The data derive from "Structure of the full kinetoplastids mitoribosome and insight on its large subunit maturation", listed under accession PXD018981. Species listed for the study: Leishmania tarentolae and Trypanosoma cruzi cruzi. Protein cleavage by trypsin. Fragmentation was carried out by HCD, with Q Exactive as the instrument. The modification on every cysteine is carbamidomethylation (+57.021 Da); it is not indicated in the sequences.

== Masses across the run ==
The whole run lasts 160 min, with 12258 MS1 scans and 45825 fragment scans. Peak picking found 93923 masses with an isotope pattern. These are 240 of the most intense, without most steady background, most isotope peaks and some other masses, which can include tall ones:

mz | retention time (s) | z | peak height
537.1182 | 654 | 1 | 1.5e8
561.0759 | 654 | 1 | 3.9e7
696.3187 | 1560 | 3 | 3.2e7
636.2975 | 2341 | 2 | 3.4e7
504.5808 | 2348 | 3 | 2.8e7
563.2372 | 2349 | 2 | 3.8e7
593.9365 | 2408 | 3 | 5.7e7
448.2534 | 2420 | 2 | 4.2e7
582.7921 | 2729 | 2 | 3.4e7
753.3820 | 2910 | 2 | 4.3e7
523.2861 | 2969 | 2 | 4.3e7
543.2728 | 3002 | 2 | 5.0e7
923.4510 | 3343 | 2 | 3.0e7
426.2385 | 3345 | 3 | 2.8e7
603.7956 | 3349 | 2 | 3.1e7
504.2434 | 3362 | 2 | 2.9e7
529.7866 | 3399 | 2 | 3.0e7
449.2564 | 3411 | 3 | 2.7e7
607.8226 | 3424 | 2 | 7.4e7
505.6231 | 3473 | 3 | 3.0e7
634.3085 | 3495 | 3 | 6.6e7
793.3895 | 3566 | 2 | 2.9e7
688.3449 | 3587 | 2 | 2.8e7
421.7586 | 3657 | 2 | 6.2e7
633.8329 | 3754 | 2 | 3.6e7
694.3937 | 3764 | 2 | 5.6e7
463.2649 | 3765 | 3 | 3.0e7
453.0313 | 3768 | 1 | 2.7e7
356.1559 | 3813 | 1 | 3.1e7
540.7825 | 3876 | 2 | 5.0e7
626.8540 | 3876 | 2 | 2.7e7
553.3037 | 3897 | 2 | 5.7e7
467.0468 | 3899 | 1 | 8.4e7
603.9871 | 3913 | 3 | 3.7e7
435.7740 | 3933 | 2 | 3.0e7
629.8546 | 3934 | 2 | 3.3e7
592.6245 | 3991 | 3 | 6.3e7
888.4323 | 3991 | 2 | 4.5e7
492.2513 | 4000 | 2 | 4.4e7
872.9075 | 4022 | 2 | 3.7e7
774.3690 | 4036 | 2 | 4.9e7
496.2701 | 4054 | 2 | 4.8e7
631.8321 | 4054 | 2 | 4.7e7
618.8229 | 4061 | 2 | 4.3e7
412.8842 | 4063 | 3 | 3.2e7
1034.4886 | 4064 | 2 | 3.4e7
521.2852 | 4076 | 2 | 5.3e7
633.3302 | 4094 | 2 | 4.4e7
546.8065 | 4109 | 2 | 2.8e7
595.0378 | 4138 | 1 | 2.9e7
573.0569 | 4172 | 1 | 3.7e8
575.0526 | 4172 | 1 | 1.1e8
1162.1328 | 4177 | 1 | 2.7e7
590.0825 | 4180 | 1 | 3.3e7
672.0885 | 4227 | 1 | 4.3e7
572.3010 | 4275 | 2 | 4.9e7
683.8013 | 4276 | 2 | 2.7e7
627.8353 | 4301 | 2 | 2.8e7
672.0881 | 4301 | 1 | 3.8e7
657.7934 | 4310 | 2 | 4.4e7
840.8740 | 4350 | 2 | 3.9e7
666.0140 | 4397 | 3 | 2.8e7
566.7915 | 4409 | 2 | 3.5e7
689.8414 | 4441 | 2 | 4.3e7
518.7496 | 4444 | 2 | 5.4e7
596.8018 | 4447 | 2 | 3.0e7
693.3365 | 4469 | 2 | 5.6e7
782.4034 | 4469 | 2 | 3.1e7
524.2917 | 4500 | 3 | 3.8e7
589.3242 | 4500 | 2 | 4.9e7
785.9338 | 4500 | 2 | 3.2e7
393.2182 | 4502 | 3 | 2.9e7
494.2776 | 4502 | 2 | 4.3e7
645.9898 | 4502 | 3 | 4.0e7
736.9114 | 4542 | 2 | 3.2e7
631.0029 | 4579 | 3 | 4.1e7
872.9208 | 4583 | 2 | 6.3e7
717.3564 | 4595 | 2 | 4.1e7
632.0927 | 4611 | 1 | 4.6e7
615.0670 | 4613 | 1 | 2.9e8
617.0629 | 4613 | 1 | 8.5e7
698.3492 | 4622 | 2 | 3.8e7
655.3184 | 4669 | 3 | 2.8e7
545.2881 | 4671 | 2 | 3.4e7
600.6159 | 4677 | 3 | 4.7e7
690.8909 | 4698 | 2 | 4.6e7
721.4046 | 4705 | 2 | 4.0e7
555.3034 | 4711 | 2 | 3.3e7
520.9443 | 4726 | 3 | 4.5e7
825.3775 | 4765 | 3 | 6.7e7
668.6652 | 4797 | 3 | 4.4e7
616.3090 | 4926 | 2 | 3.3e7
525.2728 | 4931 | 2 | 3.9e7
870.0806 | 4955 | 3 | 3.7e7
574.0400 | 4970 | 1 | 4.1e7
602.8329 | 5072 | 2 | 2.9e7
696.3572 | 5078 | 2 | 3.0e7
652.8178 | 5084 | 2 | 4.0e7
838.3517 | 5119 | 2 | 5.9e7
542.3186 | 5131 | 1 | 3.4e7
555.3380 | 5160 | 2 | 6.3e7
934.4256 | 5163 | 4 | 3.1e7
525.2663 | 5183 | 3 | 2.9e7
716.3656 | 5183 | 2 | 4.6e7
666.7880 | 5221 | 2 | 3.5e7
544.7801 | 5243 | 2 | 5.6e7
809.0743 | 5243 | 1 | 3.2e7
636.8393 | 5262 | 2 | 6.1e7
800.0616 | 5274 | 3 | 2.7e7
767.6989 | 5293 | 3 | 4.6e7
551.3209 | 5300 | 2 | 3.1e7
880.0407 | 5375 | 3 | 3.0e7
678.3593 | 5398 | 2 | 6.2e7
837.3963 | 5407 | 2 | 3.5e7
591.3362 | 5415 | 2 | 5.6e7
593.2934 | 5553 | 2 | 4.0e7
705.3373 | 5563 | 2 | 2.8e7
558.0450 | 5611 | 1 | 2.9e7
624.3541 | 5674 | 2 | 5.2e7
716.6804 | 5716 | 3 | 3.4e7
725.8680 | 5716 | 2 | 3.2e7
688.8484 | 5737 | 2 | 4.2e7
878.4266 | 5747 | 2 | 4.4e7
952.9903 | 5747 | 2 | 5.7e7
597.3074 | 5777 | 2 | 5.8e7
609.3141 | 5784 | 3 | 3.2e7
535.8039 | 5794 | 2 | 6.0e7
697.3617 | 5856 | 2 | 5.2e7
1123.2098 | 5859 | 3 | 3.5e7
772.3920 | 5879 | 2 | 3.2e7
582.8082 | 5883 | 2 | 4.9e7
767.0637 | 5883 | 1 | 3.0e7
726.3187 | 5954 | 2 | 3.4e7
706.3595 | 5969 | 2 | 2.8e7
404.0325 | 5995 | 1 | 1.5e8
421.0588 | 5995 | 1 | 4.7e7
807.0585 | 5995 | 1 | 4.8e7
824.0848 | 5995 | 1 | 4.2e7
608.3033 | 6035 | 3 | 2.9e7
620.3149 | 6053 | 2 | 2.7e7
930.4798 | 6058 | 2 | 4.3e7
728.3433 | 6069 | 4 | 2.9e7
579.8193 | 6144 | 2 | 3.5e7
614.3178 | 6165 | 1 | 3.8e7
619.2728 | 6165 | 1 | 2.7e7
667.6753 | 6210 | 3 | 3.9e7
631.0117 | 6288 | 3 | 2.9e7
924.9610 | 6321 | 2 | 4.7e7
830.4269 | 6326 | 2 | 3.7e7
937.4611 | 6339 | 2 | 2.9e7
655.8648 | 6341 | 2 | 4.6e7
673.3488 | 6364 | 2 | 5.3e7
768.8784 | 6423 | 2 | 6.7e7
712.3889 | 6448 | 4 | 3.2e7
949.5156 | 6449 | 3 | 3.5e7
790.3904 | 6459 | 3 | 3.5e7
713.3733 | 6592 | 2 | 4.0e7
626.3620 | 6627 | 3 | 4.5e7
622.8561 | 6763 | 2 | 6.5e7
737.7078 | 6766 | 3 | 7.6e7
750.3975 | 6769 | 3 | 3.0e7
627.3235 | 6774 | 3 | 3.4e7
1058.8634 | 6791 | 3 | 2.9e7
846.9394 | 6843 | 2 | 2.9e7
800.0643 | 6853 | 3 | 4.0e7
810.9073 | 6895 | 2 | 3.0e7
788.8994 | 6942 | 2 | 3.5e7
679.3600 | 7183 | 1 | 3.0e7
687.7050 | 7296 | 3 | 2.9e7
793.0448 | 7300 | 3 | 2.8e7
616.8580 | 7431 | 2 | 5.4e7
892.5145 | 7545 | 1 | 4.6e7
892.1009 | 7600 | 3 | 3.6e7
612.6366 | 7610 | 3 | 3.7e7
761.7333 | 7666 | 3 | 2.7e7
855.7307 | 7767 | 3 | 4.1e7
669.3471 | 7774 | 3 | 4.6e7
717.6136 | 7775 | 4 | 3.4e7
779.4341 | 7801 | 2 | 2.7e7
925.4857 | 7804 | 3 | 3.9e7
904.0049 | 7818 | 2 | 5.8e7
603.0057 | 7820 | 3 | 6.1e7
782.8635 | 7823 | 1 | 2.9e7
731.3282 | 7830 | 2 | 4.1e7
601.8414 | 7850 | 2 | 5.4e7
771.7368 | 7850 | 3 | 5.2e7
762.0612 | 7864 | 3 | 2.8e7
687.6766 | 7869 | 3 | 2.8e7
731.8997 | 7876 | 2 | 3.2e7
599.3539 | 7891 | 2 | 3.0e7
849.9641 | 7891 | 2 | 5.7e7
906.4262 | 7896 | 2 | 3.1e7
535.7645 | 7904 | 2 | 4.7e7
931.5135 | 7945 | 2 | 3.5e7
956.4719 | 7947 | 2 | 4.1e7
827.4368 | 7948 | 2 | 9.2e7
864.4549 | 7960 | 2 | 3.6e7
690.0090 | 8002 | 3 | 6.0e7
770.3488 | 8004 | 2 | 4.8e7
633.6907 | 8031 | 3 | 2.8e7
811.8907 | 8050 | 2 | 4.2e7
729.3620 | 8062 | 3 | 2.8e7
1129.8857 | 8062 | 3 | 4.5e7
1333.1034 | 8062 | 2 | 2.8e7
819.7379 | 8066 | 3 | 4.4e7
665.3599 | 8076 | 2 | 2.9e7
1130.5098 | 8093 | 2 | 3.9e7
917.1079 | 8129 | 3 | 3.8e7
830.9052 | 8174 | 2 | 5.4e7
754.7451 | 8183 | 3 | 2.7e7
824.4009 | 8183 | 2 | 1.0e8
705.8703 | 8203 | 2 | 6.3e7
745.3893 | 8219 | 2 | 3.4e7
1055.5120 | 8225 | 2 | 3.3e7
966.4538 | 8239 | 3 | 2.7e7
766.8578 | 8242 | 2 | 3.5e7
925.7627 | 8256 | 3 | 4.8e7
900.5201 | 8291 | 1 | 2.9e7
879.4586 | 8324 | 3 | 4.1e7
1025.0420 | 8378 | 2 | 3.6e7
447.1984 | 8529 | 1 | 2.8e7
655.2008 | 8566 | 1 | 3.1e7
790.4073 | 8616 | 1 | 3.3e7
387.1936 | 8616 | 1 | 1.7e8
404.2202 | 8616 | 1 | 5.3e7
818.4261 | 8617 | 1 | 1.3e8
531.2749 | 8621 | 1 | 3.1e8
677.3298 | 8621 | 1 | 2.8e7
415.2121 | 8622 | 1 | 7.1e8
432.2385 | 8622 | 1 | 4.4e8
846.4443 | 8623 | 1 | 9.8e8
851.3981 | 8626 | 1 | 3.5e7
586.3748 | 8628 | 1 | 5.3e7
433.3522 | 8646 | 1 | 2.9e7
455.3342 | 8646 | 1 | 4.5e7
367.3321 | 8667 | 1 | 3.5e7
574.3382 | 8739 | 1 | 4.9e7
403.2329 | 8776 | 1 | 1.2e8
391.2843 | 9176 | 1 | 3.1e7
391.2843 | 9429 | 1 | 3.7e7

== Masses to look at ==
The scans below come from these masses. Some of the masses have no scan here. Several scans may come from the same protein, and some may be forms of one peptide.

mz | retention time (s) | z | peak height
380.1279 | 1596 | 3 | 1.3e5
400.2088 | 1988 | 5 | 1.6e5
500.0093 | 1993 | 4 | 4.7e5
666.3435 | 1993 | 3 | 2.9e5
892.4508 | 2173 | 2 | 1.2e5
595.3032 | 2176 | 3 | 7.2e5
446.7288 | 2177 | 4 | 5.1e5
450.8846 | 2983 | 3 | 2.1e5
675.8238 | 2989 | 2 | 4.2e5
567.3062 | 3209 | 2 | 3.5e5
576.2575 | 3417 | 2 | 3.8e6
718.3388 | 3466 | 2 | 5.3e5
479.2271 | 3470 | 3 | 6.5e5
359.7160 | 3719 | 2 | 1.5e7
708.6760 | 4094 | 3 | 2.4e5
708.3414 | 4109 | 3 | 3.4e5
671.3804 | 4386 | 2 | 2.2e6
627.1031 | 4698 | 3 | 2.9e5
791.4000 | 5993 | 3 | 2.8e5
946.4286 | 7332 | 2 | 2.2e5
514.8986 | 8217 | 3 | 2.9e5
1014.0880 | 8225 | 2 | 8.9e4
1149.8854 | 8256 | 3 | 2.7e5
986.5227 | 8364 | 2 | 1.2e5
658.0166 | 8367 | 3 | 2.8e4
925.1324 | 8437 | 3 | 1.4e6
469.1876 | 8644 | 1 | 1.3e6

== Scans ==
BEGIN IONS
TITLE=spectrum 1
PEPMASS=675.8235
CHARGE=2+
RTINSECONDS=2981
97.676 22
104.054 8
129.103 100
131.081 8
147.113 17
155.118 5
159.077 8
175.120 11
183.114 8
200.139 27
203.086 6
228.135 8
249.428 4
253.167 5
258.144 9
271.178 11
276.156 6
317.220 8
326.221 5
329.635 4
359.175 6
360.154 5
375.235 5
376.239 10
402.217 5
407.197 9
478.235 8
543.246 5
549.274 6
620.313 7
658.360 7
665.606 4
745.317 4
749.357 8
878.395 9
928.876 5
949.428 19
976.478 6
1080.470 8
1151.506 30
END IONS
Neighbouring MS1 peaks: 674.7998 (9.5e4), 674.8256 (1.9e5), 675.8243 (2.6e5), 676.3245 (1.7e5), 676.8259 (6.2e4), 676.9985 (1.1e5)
Assignments: y1 +K at 147.113; y2 +E at 276.156; y3 +M at 407.197; y4 +A at 478.235; y5 +A at 549.274; y6 +A at 620.313; y7 +E at 749.357; y8 +E at 878.395; y9 +A at 949.428; y10 +M at 1080.470; y11 +A at 1151.506; b2 +AK at 200.139; b3 +A at 271.178; b4 +M at 402.217; y1-H2O at 129.103; y2-H2O at 258.144; b2-NH3 at 183.114; b3-H2O at 253.167; AM internal at 203.086; imm(M) at 104.054
Leading candidate: AKAMAEEAAAMEK (prob. 99%)

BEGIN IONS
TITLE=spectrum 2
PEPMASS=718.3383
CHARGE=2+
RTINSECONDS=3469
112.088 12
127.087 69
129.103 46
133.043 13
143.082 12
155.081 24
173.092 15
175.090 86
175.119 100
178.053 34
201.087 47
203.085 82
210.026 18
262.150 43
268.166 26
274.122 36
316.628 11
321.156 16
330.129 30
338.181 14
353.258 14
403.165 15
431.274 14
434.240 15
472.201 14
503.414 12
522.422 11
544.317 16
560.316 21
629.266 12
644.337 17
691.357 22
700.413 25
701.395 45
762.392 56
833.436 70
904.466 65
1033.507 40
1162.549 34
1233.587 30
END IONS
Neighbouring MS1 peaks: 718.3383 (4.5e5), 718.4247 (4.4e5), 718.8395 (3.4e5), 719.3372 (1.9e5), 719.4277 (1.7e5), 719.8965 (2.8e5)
Assignments: y1 +R at 175.119; y3 +KQ at 431.274; y4 +E at 560.316; y5 +M at 691.357; y6 +A at 762.392; y7 +A at 833.436; y8 +A at 904.466; y9 +E at 1033.507; y10 +E at 1162.549; y11 +A at 1233.587; b2 +AM at 203.085; b3 +A at 274.122; b4 +E at 403.165; a2 at 175.090; AA internal at 143.082; AE-CO internal at 173.092; AE internal at 201.087; AEE internal at 330.129; imm(R-NH3) at 112.088
Leading candidate: AMAEEAAAMEKQR (prob. 99%)

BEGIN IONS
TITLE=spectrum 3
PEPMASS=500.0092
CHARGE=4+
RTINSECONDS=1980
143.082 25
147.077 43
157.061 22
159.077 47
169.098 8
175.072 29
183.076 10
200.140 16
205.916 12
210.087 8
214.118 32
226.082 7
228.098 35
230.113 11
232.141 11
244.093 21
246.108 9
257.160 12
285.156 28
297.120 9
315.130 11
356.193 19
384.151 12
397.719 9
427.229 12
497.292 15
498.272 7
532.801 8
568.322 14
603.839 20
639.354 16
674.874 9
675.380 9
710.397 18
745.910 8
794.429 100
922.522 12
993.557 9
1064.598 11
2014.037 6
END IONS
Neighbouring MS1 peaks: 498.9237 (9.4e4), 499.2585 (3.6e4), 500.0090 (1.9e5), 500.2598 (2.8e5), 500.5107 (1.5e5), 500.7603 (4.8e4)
Assignments: y2 +GR at 232.141; y4 +HK at 497.292; y7 +PAE at 794.429; y7(2+) at 397.719; y8 +K at 922.522; y9 +A at 993.557; y10 +A at 1064.598; y10(2+) at 532.801; y11(2+) +A at 568.322; y12(2+) +A at 603.839; y13(2+) +A at 639.354; y14(2+) +A at 674.874; y15(2+) +A at 710.397; y16(2+) +A at 745.910; b2 +AS at 159.077; b3 +S at 246.108; b3-H2O at 228.098; b4-H2O at 315.130; AA internal at 143.082; SS-CO internal at 147.077; SS-H2O internal at 157.061; PA internal at 169.098; SS internal at 175.072; AK internal at 200.140; AAA internal at 214.118; SAA internal at 230.113; AAAA internal at 285.156; y14(2+)+i at 675.380
Leading candidate: ASSSSSAAAAAAAAKPAEHKGR (prob. 99%)

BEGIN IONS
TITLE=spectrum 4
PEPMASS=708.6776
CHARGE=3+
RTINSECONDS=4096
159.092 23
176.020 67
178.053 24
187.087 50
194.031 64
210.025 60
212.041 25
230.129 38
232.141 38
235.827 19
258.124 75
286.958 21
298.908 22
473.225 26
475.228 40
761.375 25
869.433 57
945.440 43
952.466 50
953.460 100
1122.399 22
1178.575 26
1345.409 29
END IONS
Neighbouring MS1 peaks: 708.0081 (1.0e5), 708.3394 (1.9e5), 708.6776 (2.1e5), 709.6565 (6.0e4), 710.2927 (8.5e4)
Assignments: y2 +GR at 232.141; y5 +GGE at 475.228; y10 at 945.440; y10(2+) at 473.225; b2 +AW at 258.124; a2 at 230.129; imm(W) at 159.092
Leading candidate: AWQPPRDAPSAPSTNAGGEGR via the M+2 peak (prob. 60%); else other (prob. 40%)

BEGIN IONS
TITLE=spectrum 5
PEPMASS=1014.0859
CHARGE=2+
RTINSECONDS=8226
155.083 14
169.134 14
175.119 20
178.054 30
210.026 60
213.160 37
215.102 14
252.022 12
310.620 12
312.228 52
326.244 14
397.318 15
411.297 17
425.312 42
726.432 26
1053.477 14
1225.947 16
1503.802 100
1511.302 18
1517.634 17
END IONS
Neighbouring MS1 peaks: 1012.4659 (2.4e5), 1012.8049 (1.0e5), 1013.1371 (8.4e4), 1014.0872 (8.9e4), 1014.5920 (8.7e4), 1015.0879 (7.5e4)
Assignments: y1 +R at 175.119; y14 at 1503.802; b2 +VL at 213.160; b3 +V at 312.228; b4 +L at 425.312; a4 at 397.318; LVL internal at 326.244
Leading candidate: VLVLVPNSQLASQVSAVFR (prob. 90%)

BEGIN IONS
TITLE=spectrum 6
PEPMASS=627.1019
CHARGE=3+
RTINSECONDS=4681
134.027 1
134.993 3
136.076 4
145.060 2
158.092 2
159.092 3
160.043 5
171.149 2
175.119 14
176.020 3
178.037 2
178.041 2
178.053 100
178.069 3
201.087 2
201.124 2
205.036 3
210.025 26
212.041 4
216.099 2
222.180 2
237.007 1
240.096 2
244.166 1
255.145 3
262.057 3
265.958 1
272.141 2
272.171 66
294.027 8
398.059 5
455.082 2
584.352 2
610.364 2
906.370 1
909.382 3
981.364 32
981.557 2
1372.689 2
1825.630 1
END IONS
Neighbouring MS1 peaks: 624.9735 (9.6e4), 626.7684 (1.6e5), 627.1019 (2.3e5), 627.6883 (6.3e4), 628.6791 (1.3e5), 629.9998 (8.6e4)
Assignments: nothing assigned
Leading candidate: unidentified

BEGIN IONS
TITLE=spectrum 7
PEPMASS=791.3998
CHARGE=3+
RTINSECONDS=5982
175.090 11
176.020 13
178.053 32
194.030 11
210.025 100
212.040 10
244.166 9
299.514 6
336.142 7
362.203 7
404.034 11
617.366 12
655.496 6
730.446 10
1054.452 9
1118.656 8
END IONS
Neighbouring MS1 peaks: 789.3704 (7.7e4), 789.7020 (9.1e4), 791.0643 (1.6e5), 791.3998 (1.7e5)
Assignments: y4 at 362.203; y7 +LAA at 617.366; y8 +L at 730.446; y12 at 1118.656; b9 at 1054.452; a2 at 175.090
Leading candidate: AMMQQHEPTPTSSTLLLAASGAK via the M+2 peak (prob. 60%); else other (prob. 40%)

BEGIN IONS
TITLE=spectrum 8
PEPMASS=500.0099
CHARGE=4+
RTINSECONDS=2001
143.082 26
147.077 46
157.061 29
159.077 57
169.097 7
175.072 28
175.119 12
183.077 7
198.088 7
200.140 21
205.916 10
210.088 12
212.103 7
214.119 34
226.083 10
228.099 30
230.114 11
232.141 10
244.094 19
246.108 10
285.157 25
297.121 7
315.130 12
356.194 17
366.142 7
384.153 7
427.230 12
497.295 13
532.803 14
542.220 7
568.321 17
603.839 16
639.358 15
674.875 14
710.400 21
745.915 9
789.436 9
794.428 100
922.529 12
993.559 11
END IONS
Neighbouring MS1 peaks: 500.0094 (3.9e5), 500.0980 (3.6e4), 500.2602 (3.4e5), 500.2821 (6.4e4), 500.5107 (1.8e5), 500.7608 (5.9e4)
Same precursor as scan 3 and at about the same time. Recurring here: scan 3's y9, y10(2+), y11(2+), y12(2+), y13(2+), y14(2+), y15(2+) and y16(2+).
Assignments: y1 +R at 175.119; y2 +G at 232.141; y4 +HK at 497.295; y7 +PAE at 794.428; y8 +K at 922.529; y9 +A at 993.559; y10(2+) +A at 532.803; y11(2+) +A at 568.321; y12(2+) +A at 603.839; y13(2+) +A at 639.358; y14(2+) +A at 674.875; y15(2+) +A at 710.400; y16(2+) +A at 745.915; y17(2+) +S at 789.436; b2 +AS at 159.077; b3 +S at 246.108; b3-H2O at 228.099; b4-H2O at 315.130; AA internal at 143.082; SS-CO internal at 147.077; SS-H2O internal at 157.061; PA internal at 169.097; SS internal at 175.072; AK internal at 200.140; SAA-H2O internal at 212.103; AAA internal at 214.119; SAA internal at 230.114; AAAA internal at 285.157
Leading candidate: ASSSSSAAAAAAAAKPAEHKGR (prob. 99%)

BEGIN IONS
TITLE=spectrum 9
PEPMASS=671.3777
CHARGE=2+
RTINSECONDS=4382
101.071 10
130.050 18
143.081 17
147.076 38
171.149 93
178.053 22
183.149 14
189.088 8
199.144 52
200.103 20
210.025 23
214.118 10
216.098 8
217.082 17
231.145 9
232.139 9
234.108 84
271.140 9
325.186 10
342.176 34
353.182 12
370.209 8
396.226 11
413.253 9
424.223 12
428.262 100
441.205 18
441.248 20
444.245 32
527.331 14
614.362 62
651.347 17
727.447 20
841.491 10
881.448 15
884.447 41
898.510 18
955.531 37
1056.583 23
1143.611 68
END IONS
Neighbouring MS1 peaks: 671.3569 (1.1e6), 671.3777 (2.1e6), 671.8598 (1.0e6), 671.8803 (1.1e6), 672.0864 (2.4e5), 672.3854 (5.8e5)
Assignments: y2 +GR at 232.139; y4 +PV at 428.262; y5 +V at 527.331; y6 +S at 614.362; y7 +I at 727.447; y8 +N at 841.491; y9 +G at 898.510; y10 +G at 955.531; y11 +T at 1056.583; y12 +S at 1143.611; b2 +VV at 199.144; b5 +STG at 444.245; y9-NH3(2+) at 441.248; a2 at 171.149; ST internal at 189.088; TGG internal at 216.098; GGNI internal at 342.176
Leading candidate: VVSTGGNISVPVGR (prob. 99%)

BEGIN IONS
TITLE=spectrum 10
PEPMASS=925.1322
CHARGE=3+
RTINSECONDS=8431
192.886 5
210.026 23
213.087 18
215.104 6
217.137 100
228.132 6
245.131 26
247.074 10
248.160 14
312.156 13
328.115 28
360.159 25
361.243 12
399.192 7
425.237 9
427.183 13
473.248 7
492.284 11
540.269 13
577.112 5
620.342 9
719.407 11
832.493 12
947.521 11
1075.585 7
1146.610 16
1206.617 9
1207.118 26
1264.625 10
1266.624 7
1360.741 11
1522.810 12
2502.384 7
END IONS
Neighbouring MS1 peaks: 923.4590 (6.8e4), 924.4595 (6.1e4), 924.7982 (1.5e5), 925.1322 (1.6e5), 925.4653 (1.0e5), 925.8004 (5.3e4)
Assignments: y2 +TK at 248.160; y3 +L at 361.243; y4 +M at 492.284; y5 +Q at 620.342; y6 +V at 719.407; y7 +I at 832.493; y8 +D at 947.521; y9 +Q at 1075.585; y10 +A at 1146.610; y13 +YNV at 1522.810; y21(2+) at 1206.617; b2 +IM at 245.131; b3 +D at 360.159; a2 at 217.137; DP internal at 213.087; DV internal at 215.104; VQ internal at 228.132; MD internal at 247.074; PDV internal at 312.156; DPD internal at 328.115; PDVI internal at 425.237; DPDV internal at 427.183; y21(2+)+i at 1207.118
Leading candidate: IMDPDVIDVNHYNVAQDIVQMLTK via the M+2 peak (prob. 98%)

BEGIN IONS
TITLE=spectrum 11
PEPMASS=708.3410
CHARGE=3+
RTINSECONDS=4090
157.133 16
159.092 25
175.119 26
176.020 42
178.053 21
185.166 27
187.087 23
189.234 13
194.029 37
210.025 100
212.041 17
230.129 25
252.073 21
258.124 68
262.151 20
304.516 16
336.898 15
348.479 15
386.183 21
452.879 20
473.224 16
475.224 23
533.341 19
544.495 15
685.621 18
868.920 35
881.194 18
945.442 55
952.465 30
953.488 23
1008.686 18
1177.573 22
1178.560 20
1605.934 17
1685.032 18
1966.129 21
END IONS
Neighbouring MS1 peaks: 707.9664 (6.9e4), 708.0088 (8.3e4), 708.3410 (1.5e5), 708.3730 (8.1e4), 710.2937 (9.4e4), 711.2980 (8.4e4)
Assignments: y1 +R at 175.119; y5 at 475.224; y10 at 945.442; y10(2+) at 473.224; y18(2+) at 868.920; b2 +AW at 258.124; b3 +Q at 386.183; b11 at 1177.573; a2 at 230.129; imm(W) at 159.092
Leading candidate: AWQPPRDAPSAPSTNAGGEGR via the M+1 peak (prob. 90%)

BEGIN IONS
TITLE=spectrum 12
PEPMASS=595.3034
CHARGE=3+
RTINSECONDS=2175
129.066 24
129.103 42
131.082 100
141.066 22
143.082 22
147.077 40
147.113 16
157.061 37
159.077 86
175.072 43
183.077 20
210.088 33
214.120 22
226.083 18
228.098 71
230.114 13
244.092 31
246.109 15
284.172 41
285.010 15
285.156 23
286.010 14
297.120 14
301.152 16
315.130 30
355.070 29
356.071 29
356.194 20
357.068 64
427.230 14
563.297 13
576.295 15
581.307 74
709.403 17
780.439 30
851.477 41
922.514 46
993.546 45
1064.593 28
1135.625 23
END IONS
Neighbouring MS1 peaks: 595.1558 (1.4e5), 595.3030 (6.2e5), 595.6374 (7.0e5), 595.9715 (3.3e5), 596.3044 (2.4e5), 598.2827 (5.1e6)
Relative to scan 3, the neutral mass is about 213.12 Da lighter. The peaks in common include that scan's b2 and b3. Moved by the same mass: scan 3's y4 to 284.172 (y2 here), y7 to 581.307 (y5 here), y8 to 709.403 (y6 here), y9 to 780.439 (y7 here), y10 to 851.477 (y8 here).
Assignments: y1 +K at 147.113; y2 +H at 284.172; y5 +PAE at 581.307; y6 +K at 709.403; y7 +A at 780.439; y8 +A at 851.477; y9 +A at 922.514; y10 +A at 993.546; y11 +A at 1064.593; y12 +A at 1135.625; b2 +AS at 159.077; b3 +S at 246.109; y1-H2O at 129.103; y5-H2O at 563.297; b2-H2O at 141.066; b3-H2O at 228.098; b4-H2O at 315.130; a2 at 131.082; AA internal at 143.082; SS-CO internal at 147.077; SS-H2O internal at 157.061; SS internal at 175.072; AAA internal at 214.120; SAA internal at 230.114; AAAA internal at 285.156; SAAA internal at 301.152
Leading candidate: ASSSSSAAAAAAAAKPAEHK (prob. 99%)

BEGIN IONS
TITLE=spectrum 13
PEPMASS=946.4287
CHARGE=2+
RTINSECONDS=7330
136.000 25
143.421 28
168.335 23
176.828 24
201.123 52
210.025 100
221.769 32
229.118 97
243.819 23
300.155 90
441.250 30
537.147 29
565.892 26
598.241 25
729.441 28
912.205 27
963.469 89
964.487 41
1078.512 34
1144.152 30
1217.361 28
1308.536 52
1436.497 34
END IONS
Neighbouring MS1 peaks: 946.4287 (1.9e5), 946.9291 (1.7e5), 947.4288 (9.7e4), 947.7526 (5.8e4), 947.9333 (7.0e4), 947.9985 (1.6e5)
Assignments: y8 at 963.469; y11 +DDD at 1308.536; b2 +DI at 229.118; b3 +A at 300.155; a2 at 201.123
Leading candidate: DIAAGGVDDDPCAEAFLR (prob. 90%)

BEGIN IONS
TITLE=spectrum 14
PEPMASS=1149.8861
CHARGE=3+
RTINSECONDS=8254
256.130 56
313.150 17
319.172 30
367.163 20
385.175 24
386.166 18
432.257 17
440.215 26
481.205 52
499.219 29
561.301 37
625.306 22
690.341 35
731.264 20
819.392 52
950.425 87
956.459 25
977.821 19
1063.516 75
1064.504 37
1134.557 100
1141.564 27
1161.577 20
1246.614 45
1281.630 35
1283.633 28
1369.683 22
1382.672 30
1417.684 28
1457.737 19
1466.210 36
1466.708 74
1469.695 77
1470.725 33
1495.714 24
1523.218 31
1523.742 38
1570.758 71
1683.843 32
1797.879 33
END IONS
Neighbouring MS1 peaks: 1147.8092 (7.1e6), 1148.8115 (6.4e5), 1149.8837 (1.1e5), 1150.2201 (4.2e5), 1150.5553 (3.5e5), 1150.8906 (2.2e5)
Assignments: y3 +GSR at 319.172; y4 +L at 432.257; y5 +E at 561.301; y6 +E at 690.341; y7 +E at 819.392; y8 +M at 950.425; y9 +L at 1063.516; y10 +A at 1134.557; y11 +F at 1281.630; y12 +T at 1382.672; y13 +S at 1469.695; y14 +T at 1570.758; y15 +L at 1683.843; y16 +N at 1797.879; y22(2+) at 1246.614; y26(2+) at 1417.684; y27(2+) +P at 1466.210; y29(2+) +GG at 1523.218; b3-H2O at 256.130; b4-H2O at 385.175; b6-H2O at 499.219; b16-H2O at 1495.714; PPSGT internal at 440.215; y27(2+)+i at 1466.708
Leading candidate: ATTEGGPPSGTPLSPYHNLTSTFALMEEELGSR (prob. 99%)

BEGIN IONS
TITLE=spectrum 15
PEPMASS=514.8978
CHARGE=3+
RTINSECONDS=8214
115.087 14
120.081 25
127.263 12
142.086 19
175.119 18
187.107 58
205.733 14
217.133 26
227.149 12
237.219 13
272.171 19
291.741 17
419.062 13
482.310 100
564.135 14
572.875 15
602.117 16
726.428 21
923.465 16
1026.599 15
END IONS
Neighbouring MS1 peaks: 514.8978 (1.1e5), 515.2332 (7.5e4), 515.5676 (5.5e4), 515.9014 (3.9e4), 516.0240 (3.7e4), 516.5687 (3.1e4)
Assignments: nothing assigned
Leading candidate: none found

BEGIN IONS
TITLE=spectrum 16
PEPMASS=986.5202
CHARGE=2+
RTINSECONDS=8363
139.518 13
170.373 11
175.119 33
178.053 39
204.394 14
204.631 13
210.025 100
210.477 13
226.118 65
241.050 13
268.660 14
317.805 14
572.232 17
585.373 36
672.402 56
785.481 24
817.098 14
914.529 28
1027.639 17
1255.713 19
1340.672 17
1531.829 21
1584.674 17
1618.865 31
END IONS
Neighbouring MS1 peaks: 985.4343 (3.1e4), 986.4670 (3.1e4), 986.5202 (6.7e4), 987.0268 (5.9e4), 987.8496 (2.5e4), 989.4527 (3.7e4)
Assignments: y1 +R at 175.119; y5 at 585.373; y6 +S at 672.402; y7 +L at 785.481; y8 +E at 914.529; y11 +DLL at 1255.713; y13 +FE at 1531.829; y14 +S at 1618.865; b3 +GAP at 226.118
Leading candidate: GAPQSFEDLLELSPSILR (prob. 99%)

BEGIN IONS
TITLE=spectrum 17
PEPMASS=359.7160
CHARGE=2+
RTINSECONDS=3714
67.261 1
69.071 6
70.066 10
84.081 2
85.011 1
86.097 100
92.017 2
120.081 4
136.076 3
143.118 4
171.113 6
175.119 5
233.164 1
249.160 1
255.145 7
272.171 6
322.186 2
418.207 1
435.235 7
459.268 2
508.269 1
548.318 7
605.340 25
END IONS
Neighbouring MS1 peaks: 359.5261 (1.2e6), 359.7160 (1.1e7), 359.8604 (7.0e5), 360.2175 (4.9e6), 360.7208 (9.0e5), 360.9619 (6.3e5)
Assignments: nothing assigned
Leading candidate: none found

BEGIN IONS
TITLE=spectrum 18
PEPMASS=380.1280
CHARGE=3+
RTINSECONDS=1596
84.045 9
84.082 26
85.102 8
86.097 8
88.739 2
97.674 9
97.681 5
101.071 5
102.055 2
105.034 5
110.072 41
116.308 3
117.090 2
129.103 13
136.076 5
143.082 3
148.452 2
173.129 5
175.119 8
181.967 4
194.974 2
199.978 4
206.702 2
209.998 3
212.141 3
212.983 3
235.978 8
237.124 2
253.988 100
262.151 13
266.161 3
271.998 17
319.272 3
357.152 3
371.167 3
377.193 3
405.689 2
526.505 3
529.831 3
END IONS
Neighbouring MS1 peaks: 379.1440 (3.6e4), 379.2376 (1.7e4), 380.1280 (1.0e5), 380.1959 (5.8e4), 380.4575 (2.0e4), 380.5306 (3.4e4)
Assignments: nothing assigned
Leading candidate: unknown

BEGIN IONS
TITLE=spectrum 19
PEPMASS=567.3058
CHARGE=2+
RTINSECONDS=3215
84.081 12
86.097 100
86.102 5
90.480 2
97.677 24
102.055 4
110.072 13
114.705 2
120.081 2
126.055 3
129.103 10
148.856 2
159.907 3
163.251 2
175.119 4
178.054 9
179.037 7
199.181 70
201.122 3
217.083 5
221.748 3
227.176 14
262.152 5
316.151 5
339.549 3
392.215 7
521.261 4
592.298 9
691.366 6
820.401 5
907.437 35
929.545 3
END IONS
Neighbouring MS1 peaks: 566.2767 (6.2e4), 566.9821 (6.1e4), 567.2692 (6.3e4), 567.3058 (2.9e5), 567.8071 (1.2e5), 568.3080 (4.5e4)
Assignments: y4 at 392.215; y5 +E at 521.261; y6 +A at 592.298; y7 +V at 691.366; y8 +E at 820.401; y9 +S at 907.437; b2 +LI at 227.176; y1-H2O at 129.103; y2-NH3 at 201.122; a2 at 199.181; SE internal at 217.083; SEV internal at 316.151; imm(K-NH3) at 84.081; imm(L/I) at 86.097; imm(E) at 102.055
Leading candidate: LISEVAESSAK (prob. 99%)

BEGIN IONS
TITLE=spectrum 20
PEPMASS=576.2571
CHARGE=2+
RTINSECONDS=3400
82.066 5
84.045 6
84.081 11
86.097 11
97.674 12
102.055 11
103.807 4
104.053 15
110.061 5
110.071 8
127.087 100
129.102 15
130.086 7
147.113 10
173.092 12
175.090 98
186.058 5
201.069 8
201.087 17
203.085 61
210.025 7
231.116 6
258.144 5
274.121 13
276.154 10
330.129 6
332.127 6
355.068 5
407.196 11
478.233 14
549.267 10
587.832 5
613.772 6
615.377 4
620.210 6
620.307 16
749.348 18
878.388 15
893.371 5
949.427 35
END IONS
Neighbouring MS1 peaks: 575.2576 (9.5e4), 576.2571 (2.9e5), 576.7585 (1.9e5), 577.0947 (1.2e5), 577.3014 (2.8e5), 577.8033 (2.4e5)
Relative to scan 1, this peptide measures about 199.13 Da lighter. The peaks in common include that scan's y2, y3, y4, y5, y6, y7, y8 and y9. Shifted by that mass: scan 1's b4 to 203.085 (b2 here).
Assignments: y1 +K at 147.113; y2 +E at 276.154; y3 +M at 407.196; y4 +A at 478.233; y5 +A at 549.267; y6 +A at 620.307; y7 +E at 749.348; y8 +E at 878.388; y9 +A at 949.427; b2 +AM at 203.085; b3 +A at 274.121; y1-H2O at 129.102; y1-NH3 at 130.086; y2-H2O at 258.144; a2 at 175.090; AE-CO internal at 173.092; AE internal at 201.087; AEE internal at 330.129; MAE internal at 332.127; imm(E-H2O) at 84.045; imm(K-NH3) at 84.081; imm(E) at 102.055; imm(M) at 104.053
Leading candidate: AMAEEAAAMEK (prob. 99%)

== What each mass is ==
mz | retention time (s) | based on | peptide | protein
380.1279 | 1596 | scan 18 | no label | -
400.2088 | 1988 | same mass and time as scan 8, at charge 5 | ASSSSSAAAAAAAAKPAEHKGR | ATP synthase subunit beta (A0A640KJH9)
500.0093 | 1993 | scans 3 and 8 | ASSSSSAAAAAAAAKPAEHKGR | ATP synthase subunit beta (A0A640KJH9)
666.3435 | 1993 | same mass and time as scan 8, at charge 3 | ASSSSSAAAAAAAAKPAEHKGR | ATP synthase subunit beta (A0A640KJH9)
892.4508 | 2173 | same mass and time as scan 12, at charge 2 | ASSSSSAAAAAAAAKPAEHK | ATP synthase subunit beta (A0A640KJH9)
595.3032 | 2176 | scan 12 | ASSSSSAAAAAAAAKPAEHK | ATP synthase subunit beta (A0A640KJH9)
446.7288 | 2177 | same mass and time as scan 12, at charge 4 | ASSSSSAAAAAAAAKPAEHK | ATP synthase subunit beta (A0A640KJH9)
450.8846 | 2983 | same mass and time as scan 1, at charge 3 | AKAMAEEAAAMEK | ATP synthase subunit beta (A0A640KJH9)
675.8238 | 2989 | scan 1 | AKAMAEEAAAMEK | ATP synthase subunit beta (A0A640KJH9)
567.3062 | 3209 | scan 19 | LISEVAESSAK | TRUD domain-containing protein (A0A640KGF8)
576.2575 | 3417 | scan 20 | AMAEEAAAMEK | ATP synthase subunit beta (A0A640KJH9)
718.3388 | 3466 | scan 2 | AMAEEAAAMEKQR | ATP synthase subunit beta (A0A640KJH9)
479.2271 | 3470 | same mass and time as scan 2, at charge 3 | AMAEEAAAMEKQR | ATP synthase subunit beta (A0A640KJH9)
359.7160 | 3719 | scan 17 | no label | -
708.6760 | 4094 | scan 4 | AWQPPRDAPSAPSTNAGGEGR via the M+2 peak (uncertain) | ATP-dependent RNA helicase (A0A640KU94), if the peptide is right
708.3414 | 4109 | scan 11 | AWQPPRDAPSAPSTNAGGEGR via the M+1 peak | ATP-dependent RNA helicase (A0A640KU94)
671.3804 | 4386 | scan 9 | VVSTGGNISVPVGR | ATP synthase subunit beta (A0A640KJH9)
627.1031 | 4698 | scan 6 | no label | -
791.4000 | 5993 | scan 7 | AMMQQHEPTPTSSTLLLAASGAK via the M+2 peak (uncertain) | TRUD domain-containing protein (A0A640KGF8), if the peptide is right
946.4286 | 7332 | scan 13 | DIAAGGVDDDPCAEAFLR | TRUD domain-containing protein (A0A640KGF8)
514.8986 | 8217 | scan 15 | no label | -
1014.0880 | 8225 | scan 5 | VLVLVPNSQLASQVSAVFR | ATP-dependent RNA helicase (A0A640KU94)
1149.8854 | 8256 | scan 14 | ATTEGGPPSGTPLSPYHNLTSTFALMEEELGSR | TRUD domain-containing protein (A0A640KGF8)
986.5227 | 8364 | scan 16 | GAPQSFEDLLELSPSILR | ATP-dependent RNA helicase (A0A640KU94)
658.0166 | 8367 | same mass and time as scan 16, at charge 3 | GAPQSFEDLLELSPSILR | ATP-dependent RNA helicase (A0A640KU94)
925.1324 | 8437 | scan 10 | IMDPDVIDVNHYNVAQDIVQMLTK via the M+2 peak | ATP synthase subunit beta (A0A640KJH9)
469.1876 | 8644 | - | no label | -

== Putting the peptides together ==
- Scans 1, 2, 3, 8, 9, 10, 12 and 20: 7 peptides of ATP synthase subunit beta (LtaPh_2512221, A0A640KJH9). These scans cover residues 189-210, 279-292, 560-583 and 673-687 of its 699 residues.
- Scans 5, 11 and 16: 3 peptides of ATP-dependent RNA helicase (LtaPh_3625900, A0A640KU94). These scans cover residues 179-199, 274-291 and 442-460 of its 856 residues. Scan 4 may belong here too.
- Scans 13, 14 and 19: 3 peptides of TRUD domain-containing protein (LtaPh_2008300, A0A640KGF8). These scans cover residues 187-197, 1027-1044 and 1184-1216 of its 1574 residues. Scan 7 may belong here too.